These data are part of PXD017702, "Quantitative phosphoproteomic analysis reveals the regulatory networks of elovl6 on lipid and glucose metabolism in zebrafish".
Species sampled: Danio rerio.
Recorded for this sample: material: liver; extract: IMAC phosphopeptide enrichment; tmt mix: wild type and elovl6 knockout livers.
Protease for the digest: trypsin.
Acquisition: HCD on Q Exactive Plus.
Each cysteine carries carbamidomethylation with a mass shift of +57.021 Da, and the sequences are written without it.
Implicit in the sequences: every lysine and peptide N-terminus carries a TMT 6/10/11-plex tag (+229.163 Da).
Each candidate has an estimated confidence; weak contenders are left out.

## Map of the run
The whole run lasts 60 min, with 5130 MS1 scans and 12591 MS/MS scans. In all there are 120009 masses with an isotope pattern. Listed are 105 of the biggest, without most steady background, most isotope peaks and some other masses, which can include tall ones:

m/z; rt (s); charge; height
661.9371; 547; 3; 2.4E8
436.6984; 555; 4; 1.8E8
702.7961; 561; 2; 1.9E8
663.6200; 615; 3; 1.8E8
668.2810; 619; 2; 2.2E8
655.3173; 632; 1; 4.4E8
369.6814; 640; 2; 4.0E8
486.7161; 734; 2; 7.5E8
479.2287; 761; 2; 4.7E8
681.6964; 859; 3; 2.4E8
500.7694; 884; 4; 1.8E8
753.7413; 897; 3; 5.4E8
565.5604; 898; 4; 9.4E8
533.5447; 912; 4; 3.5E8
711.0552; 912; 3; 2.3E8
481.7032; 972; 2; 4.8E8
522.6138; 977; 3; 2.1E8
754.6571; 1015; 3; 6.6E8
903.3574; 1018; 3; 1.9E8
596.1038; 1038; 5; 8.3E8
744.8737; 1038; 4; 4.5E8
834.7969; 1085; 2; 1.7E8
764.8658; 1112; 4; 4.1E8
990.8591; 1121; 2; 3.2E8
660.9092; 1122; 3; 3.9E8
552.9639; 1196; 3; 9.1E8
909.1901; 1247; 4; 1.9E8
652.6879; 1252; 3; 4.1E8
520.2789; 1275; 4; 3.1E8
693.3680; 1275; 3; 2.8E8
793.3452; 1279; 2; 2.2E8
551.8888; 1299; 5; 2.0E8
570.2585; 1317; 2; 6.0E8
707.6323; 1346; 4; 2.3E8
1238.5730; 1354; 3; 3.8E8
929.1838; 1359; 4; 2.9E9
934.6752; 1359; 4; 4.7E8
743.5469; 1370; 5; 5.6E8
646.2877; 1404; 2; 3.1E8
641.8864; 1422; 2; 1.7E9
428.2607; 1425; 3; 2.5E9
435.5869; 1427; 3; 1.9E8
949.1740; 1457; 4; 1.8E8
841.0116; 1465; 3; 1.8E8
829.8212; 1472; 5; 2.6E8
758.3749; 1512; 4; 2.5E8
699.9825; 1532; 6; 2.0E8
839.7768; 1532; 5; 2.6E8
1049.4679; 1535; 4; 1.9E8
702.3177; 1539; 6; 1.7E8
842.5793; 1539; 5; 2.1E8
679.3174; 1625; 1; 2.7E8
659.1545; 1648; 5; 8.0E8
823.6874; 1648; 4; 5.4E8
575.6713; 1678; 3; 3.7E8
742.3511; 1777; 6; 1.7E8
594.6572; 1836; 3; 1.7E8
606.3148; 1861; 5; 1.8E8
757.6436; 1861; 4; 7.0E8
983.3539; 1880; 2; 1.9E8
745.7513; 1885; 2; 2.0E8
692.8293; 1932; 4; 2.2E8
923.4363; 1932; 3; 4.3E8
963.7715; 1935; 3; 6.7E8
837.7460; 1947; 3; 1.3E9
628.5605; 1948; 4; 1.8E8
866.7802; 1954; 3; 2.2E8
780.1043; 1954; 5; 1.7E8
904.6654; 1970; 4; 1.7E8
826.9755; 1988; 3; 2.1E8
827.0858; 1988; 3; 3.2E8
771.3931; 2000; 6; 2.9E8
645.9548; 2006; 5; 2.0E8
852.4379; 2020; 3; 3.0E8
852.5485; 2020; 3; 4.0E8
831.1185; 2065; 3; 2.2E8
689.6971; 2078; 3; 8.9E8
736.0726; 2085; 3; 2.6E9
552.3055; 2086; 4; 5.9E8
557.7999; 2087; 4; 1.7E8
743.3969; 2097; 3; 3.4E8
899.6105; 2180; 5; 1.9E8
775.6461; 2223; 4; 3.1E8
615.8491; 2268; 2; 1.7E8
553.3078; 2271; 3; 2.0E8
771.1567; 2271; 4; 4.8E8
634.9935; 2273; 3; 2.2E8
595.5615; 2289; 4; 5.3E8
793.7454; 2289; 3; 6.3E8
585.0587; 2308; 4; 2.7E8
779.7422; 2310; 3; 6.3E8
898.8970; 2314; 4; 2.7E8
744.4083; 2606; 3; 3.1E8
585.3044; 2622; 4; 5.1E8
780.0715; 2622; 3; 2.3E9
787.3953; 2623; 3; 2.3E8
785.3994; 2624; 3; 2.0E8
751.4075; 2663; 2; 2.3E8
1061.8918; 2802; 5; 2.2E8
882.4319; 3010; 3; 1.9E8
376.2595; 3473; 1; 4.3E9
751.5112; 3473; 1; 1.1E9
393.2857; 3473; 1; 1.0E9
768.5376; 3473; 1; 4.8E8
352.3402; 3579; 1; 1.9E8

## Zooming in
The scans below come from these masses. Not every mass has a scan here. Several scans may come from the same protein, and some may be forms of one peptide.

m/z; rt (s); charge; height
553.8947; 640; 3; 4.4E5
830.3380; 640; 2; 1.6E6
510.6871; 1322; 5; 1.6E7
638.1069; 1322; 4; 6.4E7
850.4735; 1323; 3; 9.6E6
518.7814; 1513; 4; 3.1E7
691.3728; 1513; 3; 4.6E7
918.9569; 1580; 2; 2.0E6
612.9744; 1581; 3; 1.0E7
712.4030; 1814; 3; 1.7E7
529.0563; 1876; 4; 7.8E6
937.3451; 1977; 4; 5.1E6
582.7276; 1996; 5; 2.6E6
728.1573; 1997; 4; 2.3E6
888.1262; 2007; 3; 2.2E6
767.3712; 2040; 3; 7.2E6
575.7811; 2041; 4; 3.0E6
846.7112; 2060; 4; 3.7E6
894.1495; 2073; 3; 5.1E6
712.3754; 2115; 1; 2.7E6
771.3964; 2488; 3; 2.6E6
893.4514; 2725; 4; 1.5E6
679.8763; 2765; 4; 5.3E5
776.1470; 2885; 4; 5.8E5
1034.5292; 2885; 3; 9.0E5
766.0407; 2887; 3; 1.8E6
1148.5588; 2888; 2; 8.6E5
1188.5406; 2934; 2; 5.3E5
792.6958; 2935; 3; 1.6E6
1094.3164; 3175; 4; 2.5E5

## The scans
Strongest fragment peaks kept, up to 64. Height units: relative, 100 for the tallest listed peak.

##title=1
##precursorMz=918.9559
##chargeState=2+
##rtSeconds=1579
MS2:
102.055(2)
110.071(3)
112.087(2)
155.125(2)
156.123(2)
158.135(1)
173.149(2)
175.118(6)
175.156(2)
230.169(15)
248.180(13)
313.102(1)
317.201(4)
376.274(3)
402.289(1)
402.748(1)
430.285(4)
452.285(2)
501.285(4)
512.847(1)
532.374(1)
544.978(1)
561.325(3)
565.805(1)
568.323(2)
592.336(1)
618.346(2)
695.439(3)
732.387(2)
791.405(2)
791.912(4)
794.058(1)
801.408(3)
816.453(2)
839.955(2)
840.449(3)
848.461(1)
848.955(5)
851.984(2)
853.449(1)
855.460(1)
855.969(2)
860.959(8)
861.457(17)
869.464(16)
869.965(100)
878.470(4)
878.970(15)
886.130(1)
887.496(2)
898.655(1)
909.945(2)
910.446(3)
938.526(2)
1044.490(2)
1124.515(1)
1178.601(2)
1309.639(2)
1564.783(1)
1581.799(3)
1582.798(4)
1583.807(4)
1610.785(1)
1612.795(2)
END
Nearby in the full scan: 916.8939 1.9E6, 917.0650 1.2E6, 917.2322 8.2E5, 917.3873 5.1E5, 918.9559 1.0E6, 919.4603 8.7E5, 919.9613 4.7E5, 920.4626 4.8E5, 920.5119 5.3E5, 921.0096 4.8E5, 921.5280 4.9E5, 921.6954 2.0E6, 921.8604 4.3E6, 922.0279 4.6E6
Putative peptide: SLMGNS[Phospho]NEYKR
Match confidence: 99%
Protein: Multiple C2 and transmembrane domain-containing protein 2 isoform X1 (mctp2b, A0AC58G3D3)
Assignments: 175.118 (y1), 532.374 (y2), 695.439 (y3), 938.526 (y5), 317.201 (b1), 430.285 (b2), 561.325 (b3), 618.346 (b4), 732.387 (b5), 1178.601 (y8-98), 1309.639 (y9-98), 801.408 (b6-98), 1044.490 (b8-98), 402.289 (a2), 869.965 (parent-98^2), 909.945 (parent-18^2), 910.446 (parent-17^2), 102.055 (imm E), 112.087 (imm R-17), 230.169 (intact tag)

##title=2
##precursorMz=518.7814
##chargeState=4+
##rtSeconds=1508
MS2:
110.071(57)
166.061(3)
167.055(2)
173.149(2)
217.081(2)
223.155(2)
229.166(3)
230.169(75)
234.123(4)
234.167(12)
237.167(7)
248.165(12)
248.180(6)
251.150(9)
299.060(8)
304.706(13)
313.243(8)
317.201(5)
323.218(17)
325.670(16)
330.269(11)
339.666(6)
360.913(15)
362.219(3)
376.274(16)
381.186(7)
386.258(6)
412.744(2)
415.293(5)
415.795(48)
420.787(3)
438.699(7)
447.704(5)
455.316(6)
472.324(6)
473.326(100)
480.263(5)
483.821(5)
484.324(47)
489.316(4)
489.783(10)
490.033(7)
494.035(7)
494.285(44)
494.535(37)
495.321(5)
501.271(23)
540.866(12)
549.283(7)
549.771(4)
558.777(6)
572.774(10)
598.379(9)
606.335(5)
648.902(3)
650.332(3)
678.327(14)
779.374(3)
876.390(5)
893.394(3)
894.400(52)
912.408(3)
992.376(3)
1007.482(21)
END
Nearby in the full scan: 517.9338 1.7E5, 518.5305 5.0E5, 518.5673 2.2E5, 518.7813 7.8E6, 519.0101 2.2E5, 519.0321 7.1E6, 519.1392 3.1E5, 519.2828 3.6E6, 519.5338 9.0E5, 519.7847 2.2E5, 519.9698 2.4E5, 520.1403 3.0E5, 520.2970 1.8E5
Putative peptide: SYS[Phospho]ETDLHKPK
Match confidence: 99%
Protein: Uncharacterized protein crybg2 isoform X1 (crybg2, A0A8M3AL91)
Assignments: 376.274 (y1), 473.326 (y2), 237.167 (y2^2), 415.795 (y3^2), 484.324 (y4^2), 323.218 (y4^3), 540.866 (y5^2), 360.913 (y5^3), 598.379 (y6^2), 648.902 (y7^2), 317.201 (b1), 480.263 (b2), 992.376 (b6), 455.316 (y2-18), 549.283 (b3-98), 678.327 (b4-98), 779.374 (b5-98), 894.400 (b6-98), 1007.482 (b7-98), 572.774 (b8-98^2), 494.285 (parent-98^4), 217.081 (int(TD)), 223.155 (int(LH-28)), 251.150 (int(LH)), 495.321 (int(HK)), 110.071 (imm H), 230.169 (intact tag), 494.535 (parent-98^4 13C)

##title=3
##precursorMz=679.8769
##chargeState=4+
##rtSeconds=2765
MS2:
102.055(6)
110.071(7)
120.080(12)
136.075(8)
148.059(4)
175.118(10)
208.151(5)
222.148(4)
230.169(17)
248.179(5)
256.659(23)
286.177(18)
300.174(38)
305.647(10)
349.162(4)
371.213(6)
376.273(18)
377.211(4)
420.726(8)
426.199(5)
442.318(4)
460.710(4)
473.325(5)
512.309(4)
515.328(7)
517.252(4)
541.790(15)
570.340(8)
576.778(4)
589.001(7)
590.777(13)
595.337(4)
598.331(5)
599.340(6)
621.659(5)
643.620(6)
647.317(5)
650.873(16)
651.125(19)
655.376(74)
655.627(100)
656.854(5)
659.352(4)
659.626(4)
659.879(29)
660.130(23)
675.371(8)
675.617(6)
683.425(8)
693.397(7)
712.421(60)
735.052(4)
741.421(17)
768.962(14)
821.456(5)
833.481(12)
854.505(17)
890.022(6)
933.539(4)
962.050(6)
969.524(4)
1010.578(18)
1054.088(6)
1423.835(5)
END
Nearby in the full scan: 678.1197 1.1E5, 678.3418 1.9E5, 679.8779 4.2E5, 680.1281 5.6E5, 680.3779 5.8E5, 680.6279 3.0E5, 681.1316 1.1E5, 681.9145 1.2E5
Putative peptide: RGS[Phospho]SPGSLEIPKDLPELLNR
Match confidence: 85%
Close rivals: RGSS[Phospho]PGSLEIPKDLPELLNR (10%)
Protein: Ral GTPase-activating protein subunit alpha-1 isoform X1 (ralgapa1, A0AC58HQV3)
Assignments under the best match: 175.118 (y1), 515.328 (y4), 741.421 (y6), 371.213 (y6^2), 854.505 (y7), 969.524 (y8), 1423.835 (y10), 712.421 (y10^2), 768.962 (y11^2), 833.481 (y12^2), 890.022 (y13^2), 933.539 (y14^2), 962.050 (y15^2), 1010.578 (y16^2), 1054.088 (y17^2), 222.148 (b2^2), 305.647 (b3^2), 349.162 (b4^2), 426.199 (b6^2), 590.777 (b9^2), 647.317 (b10^2), 621.659 (b13^3), 659.352 (b14^3), 512.309 (b3-98), 256.659 (b3-98^2), 599.340 (b4-98), 300.174 (b4-98^2), 377.211 (b6-98^2), 420.726 (b7-98^2), 460.710 (b7-18^2), 517.252 (b8-18^2), 541.790 (b9-98^2), 598.331 (b10-98^2), 655.376 (parent-98^4), 675.371 (parent-18^4), 675.617 (parent-17^4), 570.340 (int(PKD)), 683.425 (int(IPKD)), 102.055 (imm E), 230.169 (intact tag), 655.627 (parent-98^4 13C)

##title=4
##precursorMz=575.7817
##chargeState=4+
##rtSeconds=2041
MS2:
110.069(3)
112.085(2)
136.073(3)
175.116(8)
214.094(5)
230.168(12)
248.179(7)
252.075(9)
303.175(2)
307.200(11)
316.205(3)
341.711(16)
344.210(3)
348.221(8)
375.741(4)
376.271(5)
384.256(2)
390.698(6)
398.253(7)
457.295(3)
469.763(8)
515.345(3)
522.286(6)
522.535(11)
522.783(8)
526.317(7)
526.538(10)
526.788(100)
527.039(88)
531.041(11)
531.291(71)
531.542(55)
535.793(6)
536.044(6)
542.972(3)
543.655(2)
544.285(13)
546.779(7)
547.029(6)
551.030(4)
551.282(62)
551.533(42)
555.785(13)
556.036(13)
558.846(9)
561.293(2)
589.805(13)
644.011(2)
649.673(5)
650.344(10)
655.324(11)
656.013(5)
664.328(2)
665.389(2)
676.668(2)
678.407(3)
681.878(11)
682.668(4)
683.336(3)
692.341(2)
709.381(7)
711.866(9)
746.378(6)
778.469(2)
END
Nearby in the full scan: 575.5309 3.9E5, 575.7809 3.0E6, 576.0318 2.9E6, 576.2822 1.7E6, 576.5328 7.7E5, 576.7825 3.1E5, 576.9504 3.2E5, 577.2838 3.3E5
Putative peptide: NIRS[Phospho]LMGNS[Phospho]NEYKR
Match confidence: 99%
Protein: Multiple C2 and transmembrane domain-containing protein 2 isoform X1 (mctp2b, A0AC58G3D3)
Assignments: 175.116 (y1), 348.221 (y3^2), 469.763 (y5^2), 344.210 (b1), 457.295 (b2), 307.200 (b3^2), 390.698 (b4^2), 515.345 (y2-17), 678.407 (y3-17), 561.293 (y7-98^2), 589.805 (y8-98^2), 655.324 (y9-98^2), 711.866 (y10-98^2), 341.711 (b4-98^2), 398.253 (b5-98^2), 551.282 (parent-98^4), 112.085 (imm R-17), 136.073 (imm Y), 230.168 (intact tag), 551.533 (parent-98^4 13C)

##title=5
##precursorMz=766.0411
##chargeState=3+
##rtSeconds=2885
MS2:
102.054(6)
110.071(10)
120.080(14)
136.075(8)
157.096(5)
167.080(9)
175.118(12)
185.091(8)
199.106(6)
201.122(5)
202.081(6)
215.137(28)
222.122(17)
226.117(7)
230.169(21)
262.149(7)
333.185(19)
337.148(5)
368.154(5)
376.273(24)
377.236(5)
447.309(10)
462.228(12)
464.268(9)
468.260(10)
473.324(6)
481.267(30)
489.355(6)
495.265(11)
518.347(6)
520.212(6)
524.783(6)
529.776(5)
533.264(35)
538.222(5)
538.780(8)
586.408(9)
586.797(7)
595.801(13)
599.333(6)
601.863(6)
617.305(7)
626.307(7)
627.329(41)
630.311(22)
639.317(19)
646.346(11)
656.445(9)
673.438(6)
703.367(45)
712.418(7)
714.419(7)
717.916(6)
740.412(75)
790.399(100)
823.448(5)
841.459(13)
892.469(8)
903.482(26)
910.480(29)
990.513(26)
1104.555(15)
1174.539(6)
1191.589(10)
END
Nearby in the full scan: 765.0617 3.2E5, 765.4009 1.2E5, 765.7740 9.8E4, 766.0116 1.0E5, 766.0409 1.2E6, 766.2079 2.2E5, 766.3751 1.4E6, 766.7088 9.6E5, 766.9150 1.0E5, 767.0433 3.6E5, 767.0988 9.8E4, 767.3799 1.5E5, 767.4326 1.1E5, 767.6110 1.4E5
Putative peptide: FSYLTS[Phospho]PSNSLSGIAEASR
Match confidence: 95%
Protein: Uncharacterized protein crybg2 isoform X1 (crybg2, A0A8M3AL91)
Assignments: 175.118 (y1), 262.149 (y2), 333.185 (y3), 462.228 (y4), 533.264 (y5), 646.346 (y6), 703.367 (y7), 790.399 (y8), 903.482 (y9), 990.513 (y10), 1104.555 (y11), 1191.589 (y12), 377.236 (b1), 464.268 (b2), 627.329 (b3), 740.412 (b4), 841.459 (b5), 823.448 (b5-18), 910.480 (b6-98), 1174.539 (b8-18), 599.333 (a3), 712.418 (a4), 157.096 (int(PS-28)), 167.080 (int(PS-18)), 185.091 (int(PS)), 201.122 (int(SL)), 202.081 (int(SN)), 215.137 (int(LT)), 102.054 (imm E), 120.080 (imm F), 136.075 (imm Y), 230.169 (intact tag)

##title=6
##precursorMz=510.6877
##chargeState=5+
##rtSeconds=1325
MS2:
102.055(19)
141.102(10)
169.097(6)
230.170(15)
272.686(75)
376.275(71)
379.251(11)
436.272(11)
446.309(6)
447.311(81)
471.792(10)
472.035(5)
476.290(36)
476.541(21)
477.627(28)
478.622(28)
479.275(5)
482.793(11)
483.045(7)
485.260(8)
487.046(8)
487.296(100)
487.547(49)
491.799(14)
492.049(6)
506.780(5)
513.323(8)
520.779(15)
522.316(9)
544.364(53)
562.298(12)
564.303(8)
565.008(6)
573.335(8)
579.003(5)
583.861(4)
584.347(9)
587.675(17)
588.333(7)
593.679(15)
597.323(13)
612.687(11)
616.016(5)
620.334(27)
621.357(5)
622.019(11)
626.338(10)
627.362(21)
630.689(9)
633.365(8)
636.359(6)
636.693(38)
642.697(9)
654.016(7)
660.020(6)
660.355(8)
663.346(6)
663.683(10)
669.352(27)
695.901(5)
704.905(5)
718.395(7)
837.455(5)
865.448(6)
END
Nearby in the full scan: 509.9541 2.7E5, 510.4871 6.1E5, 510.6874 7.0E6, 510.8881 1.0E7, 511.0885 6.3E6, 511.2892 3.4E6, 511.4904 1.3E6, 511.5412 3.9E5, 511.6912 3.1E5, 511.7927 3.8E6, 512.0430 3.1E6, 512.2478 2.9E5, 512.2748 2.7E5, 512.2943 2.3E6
Putative peptide: KTS[Phospho]NATPQRPAVSEPAK
Match confidence: 70%
Close rivals: KT[Phospho]SNATPQRPAVSEPAK (25%)
Protein: Extended synaptotagmin-2-A isoform X1 (esyt2a, A0A8M2BIQ8)
Assignments under the best match: 376.275 (y1), 447.311 (y2), 544.364 (y3), 272.686 (y3^2), 704.905 (y11^2), 485.260 (b4^2), 520.779 (b5^2), 564.303 (b11^3), 597.323 (b12^3), 626.338 (b13^3), 669.352 (b14^3), 695.901 (y11-18^2), 837.455 (b3-18), 379.251 (b3-98^2), 436.272 (b4-98^2), 471.792 (b5-98^2), 522.316 (b6-98^2), 562.298 (b6-18^2), 479.275 (int(PQRP)), 102.055 (imm E), 230.170 (intact tag)

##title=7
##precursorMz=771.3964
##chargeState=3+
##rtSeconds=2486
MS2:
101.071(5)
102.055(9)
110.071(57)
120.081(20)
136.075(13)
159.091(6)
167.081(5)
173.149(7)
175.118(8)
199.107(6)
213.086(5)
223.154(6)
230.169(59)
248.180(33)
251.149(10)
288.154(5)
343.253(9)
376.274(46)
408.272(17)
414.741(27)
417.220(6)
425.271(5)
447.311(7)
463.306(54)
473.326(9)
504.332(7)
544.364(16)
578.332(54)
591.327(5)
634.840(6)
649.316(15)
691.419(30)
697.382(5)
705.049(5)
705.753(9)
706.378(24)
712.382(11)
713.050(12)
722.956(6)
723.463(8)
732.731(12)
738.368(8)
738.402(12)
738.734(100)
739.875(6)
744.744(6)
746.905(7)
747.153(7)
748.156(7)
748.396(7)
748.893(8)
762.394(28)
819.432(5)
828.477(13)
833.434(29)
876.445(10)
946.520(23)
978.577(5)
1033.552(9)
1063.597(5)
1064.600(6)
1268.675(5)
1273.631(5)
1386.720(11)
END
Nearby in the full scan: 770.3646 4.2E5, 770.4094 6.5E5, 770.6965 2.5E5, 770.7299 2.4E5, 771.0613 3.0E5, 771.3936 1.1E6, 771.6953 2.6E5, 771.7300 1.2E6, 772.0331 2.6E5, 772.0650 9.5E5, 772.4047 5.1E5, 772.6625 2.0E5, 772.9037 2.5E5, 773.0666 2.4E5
Putative peptide: SMSNLAISGS[Phospho]NLHLN[Deamidated]SK
Match confidence: 90%
Protein: Extended synaptotagmin-2-A isoform X1 (esyt2a, A0A8M2BIQ8)
Assignments: 376.274 (y1), 463.306 (y2), 578.332 (y3), 691.419 (y4), 828.477 (y5), 414.741 (y5^2), 649.316 (b4), 762.394 (b5), 833.434 (b6), 946.520 (b7), 1033.552 (b8), 223.154 (y2-18^2), 591.327 (y9-98^2), 1268.675 (y10-98), 634.840 (y10-98^2), 1273.631 (b11-98), 1386.720 (b12-98), 876.445 (b15-98^2), 738.734 (parent-98^3), 251.149 (int(LH)), 110.071 (imm H), 230.169 (intact tag)

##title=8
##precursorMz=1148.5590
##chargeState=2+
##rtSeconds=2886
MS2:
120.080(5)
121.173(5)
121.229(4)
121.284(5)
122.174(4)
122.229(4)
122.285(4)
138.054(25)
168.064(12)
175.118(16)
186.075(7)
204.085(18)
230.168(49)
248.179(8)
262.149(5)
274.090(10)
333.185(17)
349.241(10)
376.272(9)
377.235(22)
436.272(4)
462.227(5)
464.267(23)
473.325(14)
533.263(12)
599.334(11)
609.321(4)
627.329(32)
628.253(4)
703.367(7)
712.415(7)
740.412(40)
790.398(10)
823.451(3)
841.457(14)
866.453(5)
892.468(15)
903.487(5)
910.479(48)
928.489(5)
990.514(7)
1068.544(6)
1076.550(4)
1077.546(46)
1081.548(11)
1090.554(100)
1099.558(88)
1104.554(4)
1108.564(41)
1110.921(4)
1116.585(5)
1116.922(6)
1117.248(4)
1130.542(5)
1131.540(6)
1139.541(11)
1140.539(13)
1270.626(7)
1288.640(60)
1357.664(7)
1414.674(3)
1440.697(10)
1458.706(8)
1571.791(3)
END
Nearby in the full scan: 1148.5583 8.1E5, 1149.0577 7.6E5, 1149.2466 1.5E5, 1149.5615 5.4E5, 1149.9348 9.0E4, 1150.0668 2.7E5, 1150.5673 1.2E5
Same neutral mass as scan 5, in a different charge state and at about the same time. The peaks in common include that scan's y3, y4, y5, y7, y8, y9, y10 and y11.
Putative peptide: FSYLTS[Phospho]PSNSLSGIAEASR
Match confidence: 95%
Protein: Uncharacterized protein crybg2 isoform X1 (crybg2, A0A8M3AL91)
Assignments: 175.118 (y1), 262.149 (y2), 333.185 (y3), 462.227 (y4), 533.263 (y5), 703.367 (y7), 790.398 (y8), 903.487 (y9), 990.514 (y10), 1104.554 (y11), 1288.640 (y13), 377.235 (b1), 464.267 (b2), 627.329 (b3), 740.412 (b4), 841.457 (b5), 1270.626 (y13-18), 1357.664 (y14-98), 1458.706 (y15-98), 1571.791 (y16-98), 609.321 (b3-18), 823.451 (b5-18), 910.479 (b6-98), 349.241 (a1), 436.272 (a2), 599.334 (a3), 712.415 (a4), 1099.558 (parent-98^2), 1139.541 (parent-18^2), 120.080 (imm F), 230.168 (intact tag)

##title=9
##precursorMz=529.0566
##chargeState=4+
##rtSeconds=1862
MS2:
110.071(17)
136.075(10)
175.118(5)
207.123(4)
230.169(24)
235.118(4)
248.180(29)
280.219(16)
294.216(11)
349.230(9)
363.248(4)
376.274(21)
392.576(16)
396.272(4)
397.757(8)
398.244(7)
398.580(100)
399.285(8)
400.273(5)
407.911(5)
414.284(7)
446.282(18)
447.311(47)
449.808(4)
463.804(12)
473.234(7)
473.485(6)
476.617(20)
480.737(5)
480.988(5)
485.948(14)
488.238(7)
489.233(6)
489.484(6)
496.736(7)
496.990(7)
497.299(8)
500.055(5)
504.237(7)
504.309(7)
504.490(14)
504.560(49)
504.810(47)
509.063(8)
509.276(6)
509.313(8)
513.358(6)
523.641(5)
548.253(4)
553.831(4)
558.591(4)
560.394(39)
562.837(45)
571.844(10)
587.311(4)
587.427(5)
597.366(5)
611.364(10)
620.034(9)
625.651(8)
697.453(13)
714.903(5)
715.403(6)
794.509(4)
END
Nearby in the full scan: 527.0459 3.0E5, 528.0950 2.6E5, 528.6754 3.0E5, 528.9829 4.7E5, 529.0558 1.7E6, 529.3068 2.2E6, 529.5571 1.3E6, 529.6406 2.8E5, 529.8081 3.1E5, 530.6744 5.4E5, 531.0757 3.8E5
Putative peptide: KPLEES[Phospho]PPHLAK
Match confidence: 99%
Protein: Extended synaptotagmin-2-A isoform X1 (esyt2a, A0A8M2BIQ8)
Assignments: 376.274 (y1), 447.311 (y2), 560.394 (y3), 697.453 (y4), 349.230 (y4^2), 794.509 (y5), 397.757 (y5^2), 446.282 (y6^2), 587.427 (b1), 294.216 (b1^2), 399.285 (b3^2), 463.804 (b4^2), 714.903 (y11-98^2), 562.837 (b6-98^2), 611.364 (b7-98^2), 504.560 (parent-98^4), 110.071 (imm H), 230.169 (intact tag), 504.810 (parent-98^4 13C), 715.403 (y11-98^2 13C)

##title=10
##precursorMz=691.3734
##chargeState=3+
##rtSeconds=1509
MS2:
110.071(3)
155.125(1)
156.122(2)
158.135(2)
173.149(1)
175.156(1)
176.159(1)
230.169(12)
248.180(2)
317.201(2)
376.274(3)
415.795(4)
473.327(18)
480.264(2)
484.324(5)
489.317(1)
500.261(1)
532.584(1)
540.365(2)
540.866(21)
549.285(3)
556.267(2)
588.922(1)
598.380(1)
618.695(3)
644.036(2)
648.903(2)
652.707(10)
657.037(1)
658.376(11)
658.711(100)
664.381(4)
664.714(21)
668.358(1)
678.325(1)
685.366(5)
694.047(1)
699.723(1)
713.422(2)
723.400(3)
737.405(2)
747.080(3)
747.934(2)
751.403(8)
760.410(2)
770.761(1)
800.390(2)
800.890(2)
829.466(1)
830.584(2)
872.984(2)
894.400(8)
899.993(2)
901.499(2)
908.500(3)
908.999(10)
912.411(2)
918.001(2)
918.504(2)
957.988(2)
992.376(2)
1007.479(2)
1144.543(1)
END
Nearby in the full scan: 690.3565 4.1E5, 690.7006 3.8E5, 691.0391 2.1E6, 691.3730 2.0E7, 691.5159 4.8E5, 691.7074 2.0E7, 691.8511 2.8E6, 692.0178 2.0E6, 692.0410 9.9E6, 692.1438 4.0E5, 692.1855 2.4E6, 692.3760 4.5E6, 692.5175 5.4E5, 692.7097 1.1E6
Same neutral mass as scan 2, at another charge and at about the same time. Shared peaks include scan 2's b6, y1, y2, y3^2, y4^2, y5^2, y6^2 and y7^2.
Putative peptide: SYS[Phospho]ETDLHKPK
Match confidence: 99%
Protein: Uncharacterized protein crybg2 isoform X1 (crybg2, A0A8M3AL91)
Assignments: 376.274 (y1), 473.327 (y2), 830.584 (y3), 415.795 (y3^2), 484.324 (y4^2), 540.866 (y5^2), 598.380 (y6^2), 648.903 (y7^2), 713.422 (y8^2), 317.201 (b1), 480.264 (b2), 992.376 (b6), 800.390 (b9^2), 747.934 (y9-98^2), 829.466 (y10-98^2), 549.285 (b3-98), 678.325 (b4-98), 894.400 (b6-98), 1007.479 (b7-98), 1144.543 (b8-98), 751.403 (b9-98^2), 658.711 (parent-98^3), 685.366 (parent-18^3), 110.071 (imm H), 230.169 (intact tag), 800.890 (b9^2 13C)

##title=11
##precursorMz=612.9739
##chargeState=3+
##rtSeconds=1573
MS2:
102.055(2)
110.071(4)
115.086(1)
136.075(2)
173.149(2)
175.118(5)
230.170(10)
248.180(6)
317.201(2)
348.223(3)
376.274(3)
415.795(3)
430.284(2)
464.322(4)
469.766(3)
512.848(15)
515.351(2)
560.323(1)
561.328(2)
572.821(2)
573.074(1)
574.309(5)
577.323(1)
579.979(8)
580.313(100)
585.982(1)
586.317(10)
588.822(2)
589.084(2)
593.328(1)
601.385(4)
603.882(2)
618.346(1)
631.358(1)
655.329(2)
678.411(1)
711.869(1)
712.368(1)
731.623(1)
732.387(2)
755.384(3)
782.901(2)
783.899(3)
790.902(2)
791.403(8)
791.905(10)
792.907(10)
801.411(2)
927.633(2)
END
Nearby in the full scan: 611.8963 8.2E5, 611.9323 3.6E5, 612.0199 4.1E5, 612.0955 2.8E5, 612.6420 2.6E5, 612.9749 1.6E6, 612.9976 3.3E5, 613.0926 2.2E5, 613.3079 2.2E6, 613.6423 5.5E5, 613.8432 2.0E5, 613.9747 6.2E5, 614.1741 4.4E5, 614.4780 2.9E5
Same neutral mass as scan 1, in a different charge state and at about the same time. Recurring here: that scan's b1, b2, b3, b4, b5 and y1.
Putative peptide: SLMGNS[Phospho]NEYKR
Match confidence: 99%
Protein: Multiple C2 and transmembrane domain-containing protein 2 isoform X1 (mctp2b, A0AC58G3D3)
Assignments: 175.118 (y1), 348.223 (y3^2), 469.766 (y5^2), 317.201 (b1), 430.284 (b2), 561.328 (b3), 618.346 (b4), 732.387 (b5), 515.351 (y2-17), 678.411 (y3-17), 655.329 (y9-98^2), 711.869 (y10-98^2), 801.411 (b6-98), 580.313 (parent-98^3), 102.055 (imm E), 136.075 (imm Y), 230.170 (intact tag), 712.368 (y10-98^2 13C)

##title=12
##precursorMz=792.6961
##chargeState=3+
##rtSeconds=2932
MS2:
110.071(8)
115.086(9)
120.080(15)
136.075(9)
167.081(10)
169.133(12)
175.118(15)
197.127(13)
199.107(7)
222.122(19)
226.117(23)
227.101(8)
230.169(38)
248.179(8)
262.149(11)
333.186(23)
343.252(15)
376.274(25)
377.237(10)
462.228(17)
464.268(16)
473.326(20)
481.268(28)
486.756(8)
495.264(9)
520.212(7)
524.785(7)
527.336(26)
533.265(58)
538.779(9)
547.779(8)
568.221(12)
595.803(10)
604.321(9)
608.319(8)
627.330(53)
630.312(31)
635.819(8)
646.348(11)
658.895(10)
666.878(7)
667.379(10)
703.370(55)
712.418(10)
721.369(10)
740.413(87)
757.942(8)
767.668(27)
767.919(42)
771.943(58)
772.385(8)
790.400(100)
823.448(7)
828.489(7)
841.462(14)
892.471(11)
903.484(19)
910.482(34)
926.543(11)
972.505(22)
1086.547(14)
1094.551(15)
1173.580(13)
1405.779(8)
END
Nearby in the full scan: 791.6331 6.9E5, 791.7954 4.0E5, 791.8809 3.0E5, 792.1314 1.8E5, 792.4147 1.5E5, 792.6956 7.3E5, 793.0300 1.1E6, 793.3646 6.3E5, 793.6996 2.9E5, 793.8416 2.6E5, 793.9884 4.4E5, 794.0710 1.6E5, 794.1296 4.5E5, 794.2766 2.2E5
Compared with scan 8, this peptide measures about 79.96 Da heavier. Shared peaks include scan 8's y1, y2, y3, y4, y5, y7, y8 and y9.
Putative peptide: FSYLTS[Phospho]PSNS[Phospho]LSGIAEASR
Match confidence: 98%
Protein: Uncharacterized protein crybg2 isoform X1 (crybg2, A0A8M3AL91)
Assignments: 175.118 (y1), 262.149 (y2), 333.186 (y3), 462.228 (y4), 533.265 (y5), 646.348 (y6), 703.370 (y7), 790.400 (y8), 903.484 (y9), 377.237 (b1), 464.268 (b2), 627.330 (b3), 740.413 (b4), 841.462 (b5), 772.385 (y8-18), 972.505 (y10-98), 486.756 (y10-98^2), 1086.547 (y11-98), 1173.580 (y12-98), 635.819 (y13-98^2), 823.448 (b5-18), 910.482 (b6-98), 712.418 (a4), 120.080 (imm F), 136.075 (imm Y), 230.169 (intact tag)

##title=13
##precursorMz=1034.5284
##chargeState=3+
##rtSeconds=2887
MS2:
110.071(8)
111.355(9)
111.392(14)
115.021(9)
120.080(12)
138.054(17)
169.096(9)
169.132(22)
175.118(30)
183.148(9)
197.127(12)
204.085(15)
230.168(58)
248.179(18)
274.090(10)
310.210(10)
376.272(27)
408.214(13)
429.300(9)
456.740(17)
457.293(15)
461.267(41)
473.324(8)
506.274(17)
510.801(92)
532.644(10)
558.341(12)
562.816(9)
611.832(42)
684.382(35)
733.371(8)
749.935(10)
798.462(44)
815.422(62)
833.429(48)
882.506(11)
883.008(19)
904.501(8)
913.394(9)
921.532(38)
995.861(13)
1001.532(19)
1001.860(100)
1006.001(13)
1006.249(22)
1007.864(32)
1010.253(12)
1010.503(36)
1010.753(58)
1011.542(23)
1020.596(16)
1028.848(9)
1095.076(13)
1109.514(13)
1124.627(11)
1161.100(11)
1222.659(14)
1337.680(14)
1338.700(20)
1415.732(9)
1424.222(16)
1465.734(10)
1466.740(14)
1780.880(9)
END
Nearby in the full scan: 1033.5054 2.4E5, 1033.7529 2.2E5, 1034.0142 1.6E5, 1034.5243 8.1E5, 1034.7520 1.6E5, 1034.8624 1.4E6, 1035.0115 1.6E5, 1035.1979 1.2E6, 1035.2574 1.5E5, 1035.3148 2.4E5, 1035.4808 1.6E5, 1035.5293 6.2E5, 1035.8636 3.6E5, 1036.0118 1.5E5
Putative peptide: GGLTGS[Phospho]MPVLVDSLQDSDVPYKER
Match confidence: 98%
Protein: Multiple C2 and transmembrane domain-containing protein 2 isoform X1 (mctp2b, A0AC58G3D3)
Assignments: 175.118 (y1), 921.532 (y5), 461.267 (y5^2), 1020.596 (y6), 510.801 (y6^2), 1222.659 (y8), 611.832 (y8^2), 1337.680 (y9), 1465.734 (y10), 733.371 (y10^2), 833.429 (y12^2), 1780.880 (y13), 1095.076 (y17^2), 457.293 (b3), 558.341 (b4), 913.394 (b7), 1109.514 (b9), 904.501 (y5-17), 684.382 (b6-98), 815.422 (b7-98), 1011.542 (b9-98), 1124.627 (b10-98), 429.300 (a3), 1001.860 (parent-98^3), 1028.848 (parent-17^3), 169.132 (int(PV-28)), 197.127 (int(PV)), 310.210 (int(PVL)), 230.168 (intact tag), 1466.740 (y10 13C)

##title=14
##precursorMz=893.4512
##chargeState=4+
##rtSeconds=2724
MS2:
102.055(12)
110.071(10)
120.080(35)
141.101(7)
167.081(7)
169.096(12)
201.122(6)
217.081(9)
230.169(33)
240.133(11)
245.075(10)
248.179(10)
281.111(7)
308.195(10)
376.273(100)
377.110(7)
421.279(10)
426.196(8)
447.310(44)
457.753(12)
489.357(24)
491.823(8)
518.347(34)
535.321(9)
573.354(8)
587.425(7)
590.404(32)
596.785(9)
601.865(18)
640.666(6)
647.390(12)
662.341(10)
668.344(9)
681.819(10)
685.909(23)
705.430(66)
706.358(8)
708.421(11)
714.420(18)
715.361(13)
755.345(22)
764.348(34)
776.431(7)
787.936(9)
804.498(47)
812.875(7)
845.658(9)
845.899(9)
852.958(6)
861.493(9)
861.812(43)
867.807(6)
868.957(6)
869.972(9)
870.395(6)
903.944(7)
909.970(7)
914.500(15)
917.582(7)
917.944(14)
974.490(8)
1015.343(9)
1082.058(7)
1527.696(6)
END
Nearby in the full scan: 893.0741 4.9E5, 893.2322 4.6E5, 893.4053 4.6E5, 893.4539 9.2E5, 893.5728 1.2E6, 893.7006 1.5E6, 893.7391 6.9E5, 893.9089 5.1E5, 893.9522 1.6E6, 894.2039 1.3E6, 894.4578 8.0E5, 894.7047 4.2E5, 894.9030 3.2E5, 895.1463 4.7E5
Putative peptide: VELHHS[Phospho]PTSTEPPLLNSEM[Oxidation]DNLVDTLK
Match confidence: 90%
Protein: Uncharacterized protein crybg2 isoform X1 (crybg2, A0A8M3AL91)
Assignments: 376.273 (y1), 489.357 (y2), 590.404 (y3), 705.430 (y4), 804.498 (y5), 917.582 (y6), 708.421 (b4), 1527.696 (b11), 764.348 (b11^2), 812.875 (b12^2), 917.944 (b14^2), 974.490 (b15^2), 914.500 (b6-98), 457.753 (b6-98^2), 596.785 (b8-18^2), 715.361 (b11-98^2), 755.345 (b11-18^2), 217.081 (int(SE)), 308.195 (int(PPL)), 377.110 (int(M[Oxidation]DN)), 421.279 (int(PPLL)), 535.321 (int(PPLLN)), 102.055 (imm E), 110.071 (imm H), 230.169 (intact tag)

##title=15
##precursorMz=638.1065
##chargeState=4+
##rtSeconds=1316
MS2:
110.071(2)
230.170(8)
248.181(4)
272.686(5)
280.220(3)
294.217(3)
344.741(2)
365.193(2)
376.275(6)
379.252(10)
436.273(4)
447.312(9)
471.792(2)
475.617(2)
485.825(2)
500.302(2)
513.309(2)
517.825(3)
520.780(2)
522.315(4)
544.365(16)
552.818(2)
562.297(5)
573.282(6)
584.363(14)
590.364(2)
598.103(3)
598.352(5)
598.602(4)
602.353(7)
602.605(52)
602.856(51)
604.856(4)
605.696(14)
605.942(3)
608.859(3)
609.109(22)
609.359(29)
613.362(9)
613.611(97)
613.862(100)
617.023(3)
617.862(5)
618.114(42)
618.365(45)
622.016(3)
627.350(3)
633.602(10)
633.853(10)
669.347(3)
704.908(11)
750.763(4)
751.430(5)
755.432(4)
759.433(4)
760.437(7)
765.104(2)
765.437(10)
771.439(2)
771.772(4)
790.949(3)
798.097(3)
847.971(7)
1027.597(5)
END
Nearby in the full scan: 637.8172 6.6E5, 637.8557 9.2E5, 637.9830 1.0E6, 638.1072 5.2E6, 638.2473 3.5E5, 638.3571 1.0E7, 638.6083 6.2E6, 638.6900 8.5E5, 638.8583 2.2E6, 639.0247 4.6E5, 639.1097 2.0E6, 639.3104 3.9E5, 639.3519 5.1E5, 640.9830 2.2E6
Putative peptide: KTS[Phospho]NATPQRPAVSEPAK
Match confidence: 95%
Protein: Extended synaptotagmin-2-A isoform X1 (esyt2a, A0A8M2BIQ8)
Assignments: 376.275 (y1), 447.312 (y2), 544.365 (y3), 272.686 (y3^2), 760.437 (y5), 1027.597 (y8), 704.908 (y11^2), 755.432 (y12^2), 790.949 (y13^2), 847.971 (y14^2), 294.217 (b1^2), 344.741 (b2^2), 520.780 (b5^2), 669.347 (b14^3), 379.252 (b3-98^2), 436.273 (b4-98^2), 471.792 (b5-98^2), 522.315 (b6-98^2), 562.297 (b6-18^2), 613.611 (parent-98^4), 633.602 (parent-18^4), 633.853 (parent-17^4), 230.170 (intact tag), 613.862 (parent-98^4 13C)

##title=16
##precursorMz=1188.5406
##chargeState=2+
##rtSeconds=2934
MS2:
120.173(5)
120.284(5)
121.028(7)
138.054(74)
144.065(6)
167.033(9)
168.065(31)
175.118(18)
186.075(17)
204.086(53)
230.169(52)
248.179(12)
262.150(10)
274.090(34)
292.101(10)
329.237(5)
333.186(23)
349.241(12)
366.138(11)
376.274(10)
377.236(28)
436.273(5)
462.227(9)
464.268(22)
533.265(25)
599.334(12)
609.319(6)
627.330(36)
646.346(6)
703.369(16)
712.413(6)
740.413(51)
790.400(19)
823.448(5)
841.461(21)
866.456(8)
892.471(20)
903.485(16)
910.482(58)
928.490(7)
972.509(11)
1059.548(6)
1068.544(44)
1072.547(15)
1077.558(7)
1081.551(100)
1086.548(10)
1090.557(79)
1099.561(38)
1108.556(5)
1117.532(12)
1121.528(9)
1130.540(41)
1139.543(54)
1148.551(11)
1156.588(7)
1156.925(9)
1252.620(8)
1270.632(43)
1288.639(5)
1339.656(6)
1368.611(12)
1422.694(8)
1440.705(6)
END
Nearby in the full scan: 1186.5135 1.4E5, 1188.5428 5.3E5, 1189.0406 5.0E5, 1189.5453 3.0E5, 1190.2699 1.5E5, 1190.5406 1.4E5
Same neutral mass as scan 12, in a different charge state and at about the same time. Recurring here: scan 12's y2, y3, y4, y5, y6, y7, y8 and y9.
Putative peptide: FSYLTS[Phospho]PSNS[Phospho]LSGIAEASR
Match confidence: 95%
Protein: Uncharacterized protein crybg2 isoform X1 (crybg2, A0A8M3AL91)
Assignments: 175.118 (y1), 262.150 (y2), 333.186 (y3), 462.227 (y4), 533.265 (y5), 646.346 (y6), 703.369 (y7), 790.400 (y8), 903.485 (y9), 1368.611 (y13), 377.236 (b1), 464.268 (b2), 627.330 (b3), 740.413 (b4), 841.461 (b5), 972.509 (y10-98), 1086.548 (y11-98), 1270.632 (y13-98), 609.319 (b3-18), 823.448 (b5-18), 910.482 (b6-98), 349.241 (a1), 436.273 (a2), 599.334 (a3), 1139.543 (parent-98^2), 230.169 (intact tag)

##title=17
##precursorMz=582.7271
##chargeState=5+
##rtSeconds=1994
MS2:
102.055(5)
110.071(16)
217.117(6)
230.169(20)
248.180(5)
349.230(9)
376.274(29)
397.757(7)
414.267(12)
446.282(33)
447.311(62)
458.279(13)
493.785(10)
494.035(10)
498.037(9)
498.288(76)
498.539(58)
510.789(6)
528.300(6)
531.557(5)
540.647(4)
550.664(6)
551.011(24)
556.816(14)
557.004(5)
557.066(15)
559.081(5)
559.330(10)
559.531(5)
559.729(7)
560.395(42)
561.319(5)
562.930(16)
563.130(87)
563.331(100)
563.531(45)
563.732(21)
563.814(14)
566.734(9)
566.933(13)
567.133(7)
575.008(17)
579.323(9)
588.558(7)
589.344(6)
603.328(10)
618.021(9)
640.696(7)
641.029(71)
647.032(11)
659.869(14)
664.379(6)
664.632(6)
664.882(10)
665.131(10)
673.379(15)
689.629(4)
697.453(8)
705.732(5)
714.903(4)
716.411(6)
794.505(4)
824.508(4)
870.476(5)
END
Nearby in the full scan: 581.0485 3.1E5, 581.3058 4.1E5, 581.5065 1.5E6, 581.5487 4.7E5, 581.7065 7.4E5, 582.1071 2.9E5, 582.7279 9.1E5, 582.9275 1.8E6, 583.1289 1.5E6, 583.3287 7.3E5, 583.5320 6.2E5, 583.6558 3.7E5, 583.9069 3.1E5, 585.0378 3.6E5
Compared with scan 9, this peptide measures about 796.40 Da heavier. The peaks in common include scan 9's y1, y2, y3, y4, y4^2, y5, y5^2 and y6^2.
Putative peptide: VEPVTDRKPLEES[Phospho]PPHLAK
Match confidence: 95%
Close rivals: VEPVT[Phospho]DRKPLEESPPHLAK (5%)
Protein: Extended synaptotagmin-2-A isoform X1 (esyt2a, A0A8M2BIQ8)
Assignments under the best match: 376.274 (y1), 447.311 (y2), 560.395 (y3), 697.453 (y4), 349.230 (y4^2), 794.505 (y5), 397.757 (y5^2), 446.282 (y6^2), 458.279 (b2), 870.476 (b6), 575.008 (b11^3), 618.021 (b12^3), 714.903 (y11-98^2), 563.130 (parent-98^5), 579.323 (parent-17^5), 102.055 (imm E), 110.071 (imm H), 230.169 (intact tag), 563.331 (parent-98^5 13C), 563.531 (parent-98^5 13C2), 563.732 (parent-98^5 13C3)

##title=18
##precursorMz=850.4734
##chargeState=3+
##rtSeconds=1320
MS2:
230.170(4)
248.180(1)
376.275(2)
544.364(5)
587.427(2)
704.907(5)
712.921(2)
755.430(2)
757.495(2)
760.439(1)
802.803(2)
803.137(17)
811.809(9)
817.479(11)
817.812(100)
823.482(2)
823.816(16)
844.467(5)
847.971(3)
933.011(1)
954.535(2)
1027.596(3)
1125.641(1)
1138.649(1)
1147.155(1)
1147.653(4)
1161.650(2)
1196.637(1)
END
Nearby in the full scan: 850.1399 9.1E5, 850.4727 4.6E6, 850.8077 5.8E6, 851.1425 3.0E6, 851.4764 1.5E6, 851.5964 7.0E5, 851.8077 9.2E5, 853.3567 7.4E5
Same neutral mass as scan 15, at another charge and at about the same time. The peaks in common include that scan's y1, y3, y5, y8, y11^2, y12^2 and y14^2.
Putative peptide: KTS[Phospho]NATPQRPAVSEPAK
Match confidence: 80%
Close rivals: KT[Phospho]SNATPQRPAVSEPAK (15%)
Protein: Extended synaptotagmin-2-A isoform X1 (esyt2a, A0A8M2BIQ8)
Assignments under the best match: 376.275 (y1), 544.364 (y3), 760.439 (y5), 1027.596 (y8), 704.907 (y11^2), 755.430 (y12^2), 847.971 (y14^2), 587.427 (b1), 933.011 (y16-98^2), 757.495 (b3-98), 712.921 (b9-98^2), 954.535 (b14-98^2), 817.812 (parent-98^3), 844.467 (parent-18^3), 230.170 (intact tag)

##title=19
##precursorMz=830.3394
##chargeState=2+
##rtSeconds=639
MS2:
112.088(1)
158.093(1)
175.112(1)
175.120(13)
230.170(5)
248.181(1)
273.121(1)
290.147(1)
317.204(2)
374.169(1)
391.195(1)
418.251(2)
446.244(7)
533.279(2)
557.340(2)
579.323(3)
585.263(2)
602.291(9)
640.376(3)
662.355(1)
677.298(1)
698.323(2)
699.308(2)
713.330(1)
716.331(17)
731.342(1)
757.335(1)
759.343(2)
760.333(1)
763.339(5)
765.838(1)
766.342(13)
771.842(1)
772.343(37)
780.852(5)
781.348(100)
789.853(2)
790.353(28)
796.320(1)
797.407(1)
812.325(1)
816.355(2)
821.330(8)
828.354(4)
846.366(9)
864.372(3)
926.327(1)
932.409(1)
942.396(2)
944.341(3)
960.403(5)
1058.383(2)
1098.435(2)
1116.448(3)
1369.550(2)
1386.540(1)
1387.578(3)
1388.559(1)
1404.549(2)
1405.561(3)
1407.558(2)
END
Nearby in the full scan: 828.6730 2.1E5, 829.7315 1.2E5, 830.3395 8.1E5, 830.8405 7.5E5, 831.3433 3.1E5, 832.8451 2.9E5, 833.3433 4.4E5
Putative peptide: SESS[Phospho]EDNPNTDR
Match confidence: 98%
Protein: Uncharacterized protein crybg2 isoform X1 (crybg2, A0A8M3AL91)
Assignments: 175.120 (y1), 290.147 (y2), 391.195 (y3), 602.291 (y5), 716.331 (y6), 960.403 (y8), 317.204 (b1), 446.244 (b2), 533.279 (b3), 944.341 (b6), 1058.383 (b7), 158.093 (y1-17), 273.121 (y2-17), 374.169 (y3-17), 585.263 (y5-17), 698.323 (y6-18), 699.308 (y6-17), 942.396 (y8-18), 1116.448 (y10-98), 731.342 (b5-98), 846.366 (b6-98), 926.327 (b6-18), 1387.578 (b11-98), 418.251 (a2), 781.348 (parent-98^2), 821.330 (parent-18^2), 112.088 (imm R-17), 230.170 (intact tag)

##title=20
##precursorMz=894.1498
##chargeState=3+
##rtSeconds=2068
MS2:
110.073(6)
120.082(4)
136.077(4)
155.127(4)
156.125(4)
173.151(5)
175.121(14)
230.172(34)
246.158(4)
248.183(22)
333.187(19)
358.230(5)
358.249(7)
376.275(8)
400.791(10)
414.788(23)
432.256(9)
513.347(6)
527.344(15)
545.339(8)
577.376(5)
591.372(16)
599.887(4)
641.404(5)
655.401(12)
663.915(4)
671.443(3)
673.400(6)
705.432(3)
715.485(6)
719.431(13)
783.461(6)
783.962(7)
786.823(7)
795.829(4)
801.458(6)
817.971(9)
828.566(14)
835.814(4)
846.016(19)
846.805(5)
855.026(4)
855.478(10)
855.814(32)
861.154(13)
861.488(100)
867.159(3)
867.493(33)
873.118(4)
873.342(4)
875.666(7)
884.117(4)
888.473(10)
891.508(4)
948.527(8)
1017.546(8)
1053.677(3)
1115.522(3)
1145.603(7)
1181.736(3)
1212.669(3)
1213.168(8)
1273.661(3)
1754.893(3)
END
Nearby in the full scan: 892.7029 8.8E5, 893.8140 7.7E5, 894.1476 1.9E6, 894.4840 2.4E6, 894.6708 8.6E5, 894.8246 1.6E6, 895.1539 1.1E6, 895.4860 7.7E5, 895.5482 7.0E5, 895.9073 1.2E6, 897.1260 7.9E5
Putative peptide: QKLPQQQQQS[Phospho]FQQLVSAR
Match confidence: 99%
Protein: Prospero homeobox protein 1a isoform X1 (prox1a, A0AC58HM34)
Assignments: 175.121 (y1), 246.158 (y2), 333.187 (y3), 432.256 (y4), 545.339 (y5), 673.400 (y6), 801.458 (y7), 948.527 (y8), 1115.522 (y9), 358.230 (b1), 715.485 (b2), 358.249 (b2^2), 828.566 (b3), 414.788 (b3^2), 1053.677 (b5), 527.344 (b5^2), 1181.736 (b6), 591.372 (b6^2), 655.401 (b7^2), 719.431 (b8^2), 783.461 (b9^2), 1017.546 (y9-98), 1145.603 (y10-98), 1273.661 (y11-98), 1754.893 (y15-98), 817.971 (b10-98^2), 891.508 (b11-98^2), 861.488 (parent-98^3), 888.473 (parent-17^3), 120.082 (imm F), 230.172 (intact tag), 783.962 (b9^2 13C)

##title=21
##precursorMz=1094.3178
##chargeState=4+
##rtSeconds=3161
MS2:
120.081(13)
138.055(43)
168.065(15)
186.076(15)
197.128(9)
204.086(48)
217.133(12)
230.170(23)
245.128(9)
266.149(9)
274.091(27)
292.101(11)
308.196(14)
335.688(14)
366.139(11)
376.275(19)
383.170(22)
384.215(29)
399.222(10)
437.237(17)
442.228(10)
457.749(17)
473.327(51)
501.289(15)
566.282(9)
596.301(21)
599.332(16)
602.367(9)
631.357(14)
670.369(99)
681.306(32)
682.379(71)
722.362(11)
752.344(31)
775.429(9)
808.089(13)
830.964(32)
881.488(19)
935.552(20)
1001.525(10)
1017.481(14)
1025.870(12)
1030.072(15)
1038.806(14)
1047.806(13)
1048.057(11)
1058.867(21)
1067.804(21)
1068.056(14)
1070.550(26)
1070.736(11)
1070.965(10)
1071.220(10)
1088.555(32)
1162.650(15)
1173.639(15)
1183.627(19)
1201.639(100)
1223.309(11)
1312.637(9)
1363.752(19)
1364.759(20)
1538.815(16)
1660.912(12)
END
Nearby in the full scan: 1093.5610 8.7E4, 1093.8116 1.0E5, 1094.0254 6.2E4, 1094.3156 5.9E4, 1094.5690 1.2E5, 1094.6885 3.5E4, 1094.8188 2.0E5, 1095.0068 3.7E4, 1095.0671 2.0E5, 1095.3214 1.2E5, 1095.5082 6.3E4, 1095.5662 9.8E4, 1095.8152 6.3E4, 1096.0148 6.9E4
Putative peptide: APSNAPFSSLPPIEEDAPVS[Phospho]PSITPLSPPFSPVHEPK
Match confidence: 85%
Close rivals: other (15%)
Protein: Uncharacterized protein crybg2 isoform X1 (crybg2, A0A8M3AL91)
Assignments: 376.275 (y1), 473.327 (y2), 602.367 (y3), 935.552 (y6), 1363.752 (y10), 682.379 (y10^2), 1660.912 (y13), 830.964 (y13^2), 881.488 (y14^2), 1030.072 (y17^2), 808.089 (y20^3), 599.332 (b4), 670.369 (b5), 1001.525 (b8), 1088.555 (b9), 1201.639 (b10), 1162.650 (y20-98^2), 1070.550 (b9-18), 1183.627 (b10-18), 1173.639 (a10), 197.128 (int(PV)), 217.133 (int(PF-28)), 245.128 (int(PF)), 308.196 (int(LPP)), 399.222 (int(PSIT)), 437.237 (int(PPIE)), 566.282 (int(PPIEE)), 681.306 (int(PPIEED)), 120.081 (imm F), 230.170 (intact tag), 1364.759 (y10 13C)

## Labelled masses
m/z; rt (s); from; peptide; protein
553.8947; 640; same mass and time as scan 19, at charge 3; SESS[Phospho]EDNPNTDR; crybg2
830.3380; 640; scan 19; SESS[Phospho]EDNPNTDR; crybg2
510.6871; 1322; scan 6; KTS[Phospho]NATPQRPAVSEPAK (site uncertain); esyt2a
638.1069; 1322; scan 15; KTS[Phospho]NATPQRPAVSEPAK; esyt2a
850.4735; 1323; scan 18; KTS[Phospho]NATPQRPAVSEPAK (site uncertain); esyt2a
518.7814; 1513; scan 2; SYS[Phospho]ETDLHKPK; crybg2
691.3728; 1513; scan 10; SYS[Phospho]ETDLHKPK; crybg2
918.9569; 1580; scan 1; SLMGNS[Phospho]NEYKR; mctp2b
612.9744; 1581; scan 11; SLMGNS[Phospho]NEYKR; mctp2b
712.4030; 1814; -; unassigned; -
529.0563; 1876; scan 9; KPLEES[Phospho]PPHLAK; esyt2a
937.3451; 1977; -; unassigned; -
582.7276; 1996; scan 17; VEPVTDRKPLEES[Phospho]PPHLAK (site uncertain); esyt2a
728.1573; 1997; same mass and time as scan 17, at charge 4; VEPVTDRKPLEES[Phospho]PPHLAK (site uncertain); esyt2a
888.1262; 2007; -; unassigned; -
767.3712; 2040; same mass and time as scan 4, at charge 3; NIRS[Phospho]LMGNS[Phospho]NEYKR; mctp2b
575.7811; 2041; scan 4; NIRS[Phospho]LMGNS[Phospho]NEYKR; mctp2b
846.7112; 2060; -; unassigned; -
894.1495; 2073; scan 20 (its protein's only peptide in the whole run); QKLPQQQQQS[Phospho]FQQLVSAR; prox1a (rests on one peptide)
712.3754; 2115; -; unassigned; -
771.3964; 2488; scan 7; SMSNLAISGS[Phospho]NLHLN[Deamidated]SK; esyt2a
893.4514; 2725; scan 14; VELHHS[Phospho]PTSTEPPLLNSEM[Oxidation]DNLVDTLK; crybg2
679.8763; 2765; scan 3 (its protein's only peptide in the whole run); RGS[Phospho]SPGSLEIPKDLPELLNR (site uncertain); ralgapa1 (rests on one peptide)
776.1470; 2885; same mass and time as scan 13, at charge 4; GGLTGS[Phospho]MPVLVDSLQDSDVPYKER; mctp2b
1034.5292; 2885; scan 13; GGLTGS[Phospho]MPVLVDSLQDSDVPYKER; mctp2b
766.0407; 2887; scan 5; FSYLTS[Phospho]PSNSLSGIAEASR; crybg2
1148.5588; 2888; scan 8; FSYLTS[Phospho]PSNSLSGIAEASR; crybg2
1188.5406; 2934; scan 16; FSYLTS[Phospho]PSNS[Phospho]LSGIAEASR; crybg2
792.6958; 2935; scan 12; FSYLTS[Phospho]PSNS[Phospho]LSGIAEASR; crybg2
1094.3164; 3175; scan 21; APSNAPFSSLPPIEEDAPVS[Phospho]PSITPLSPPFSPVHEPK; crybg2

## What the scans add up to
- Scans 1, 4, 11 and 13: 3 peptides of Multiple C2 and transmembrane domain-containing protein 2 isoform X1 (mctp2b, A0AC58G3D3). These scans cover residues 82-105 and 310-323 of its 855 residues.
- Scans 2, 5, 8, 10, 12, 14, 16, 19 and 21: 5 peptides of Uncharacterized protein crybg2 isoform X1 (crybg2, A0A8M3AL91). These scans cover residues 48-59, 90-100, 1636-1662, 1675-1711 and 1846-1864 of its 2679 residues.
- Scans 6, 7, 9, 15, 17 and 18: 4 peptides of Extended synaptotagmin-2-A isoform X1 (esyt2a, A0A8M2BIQ8). These scans cover residues 675-691, 714-732 and 736-752 of its 922 residues.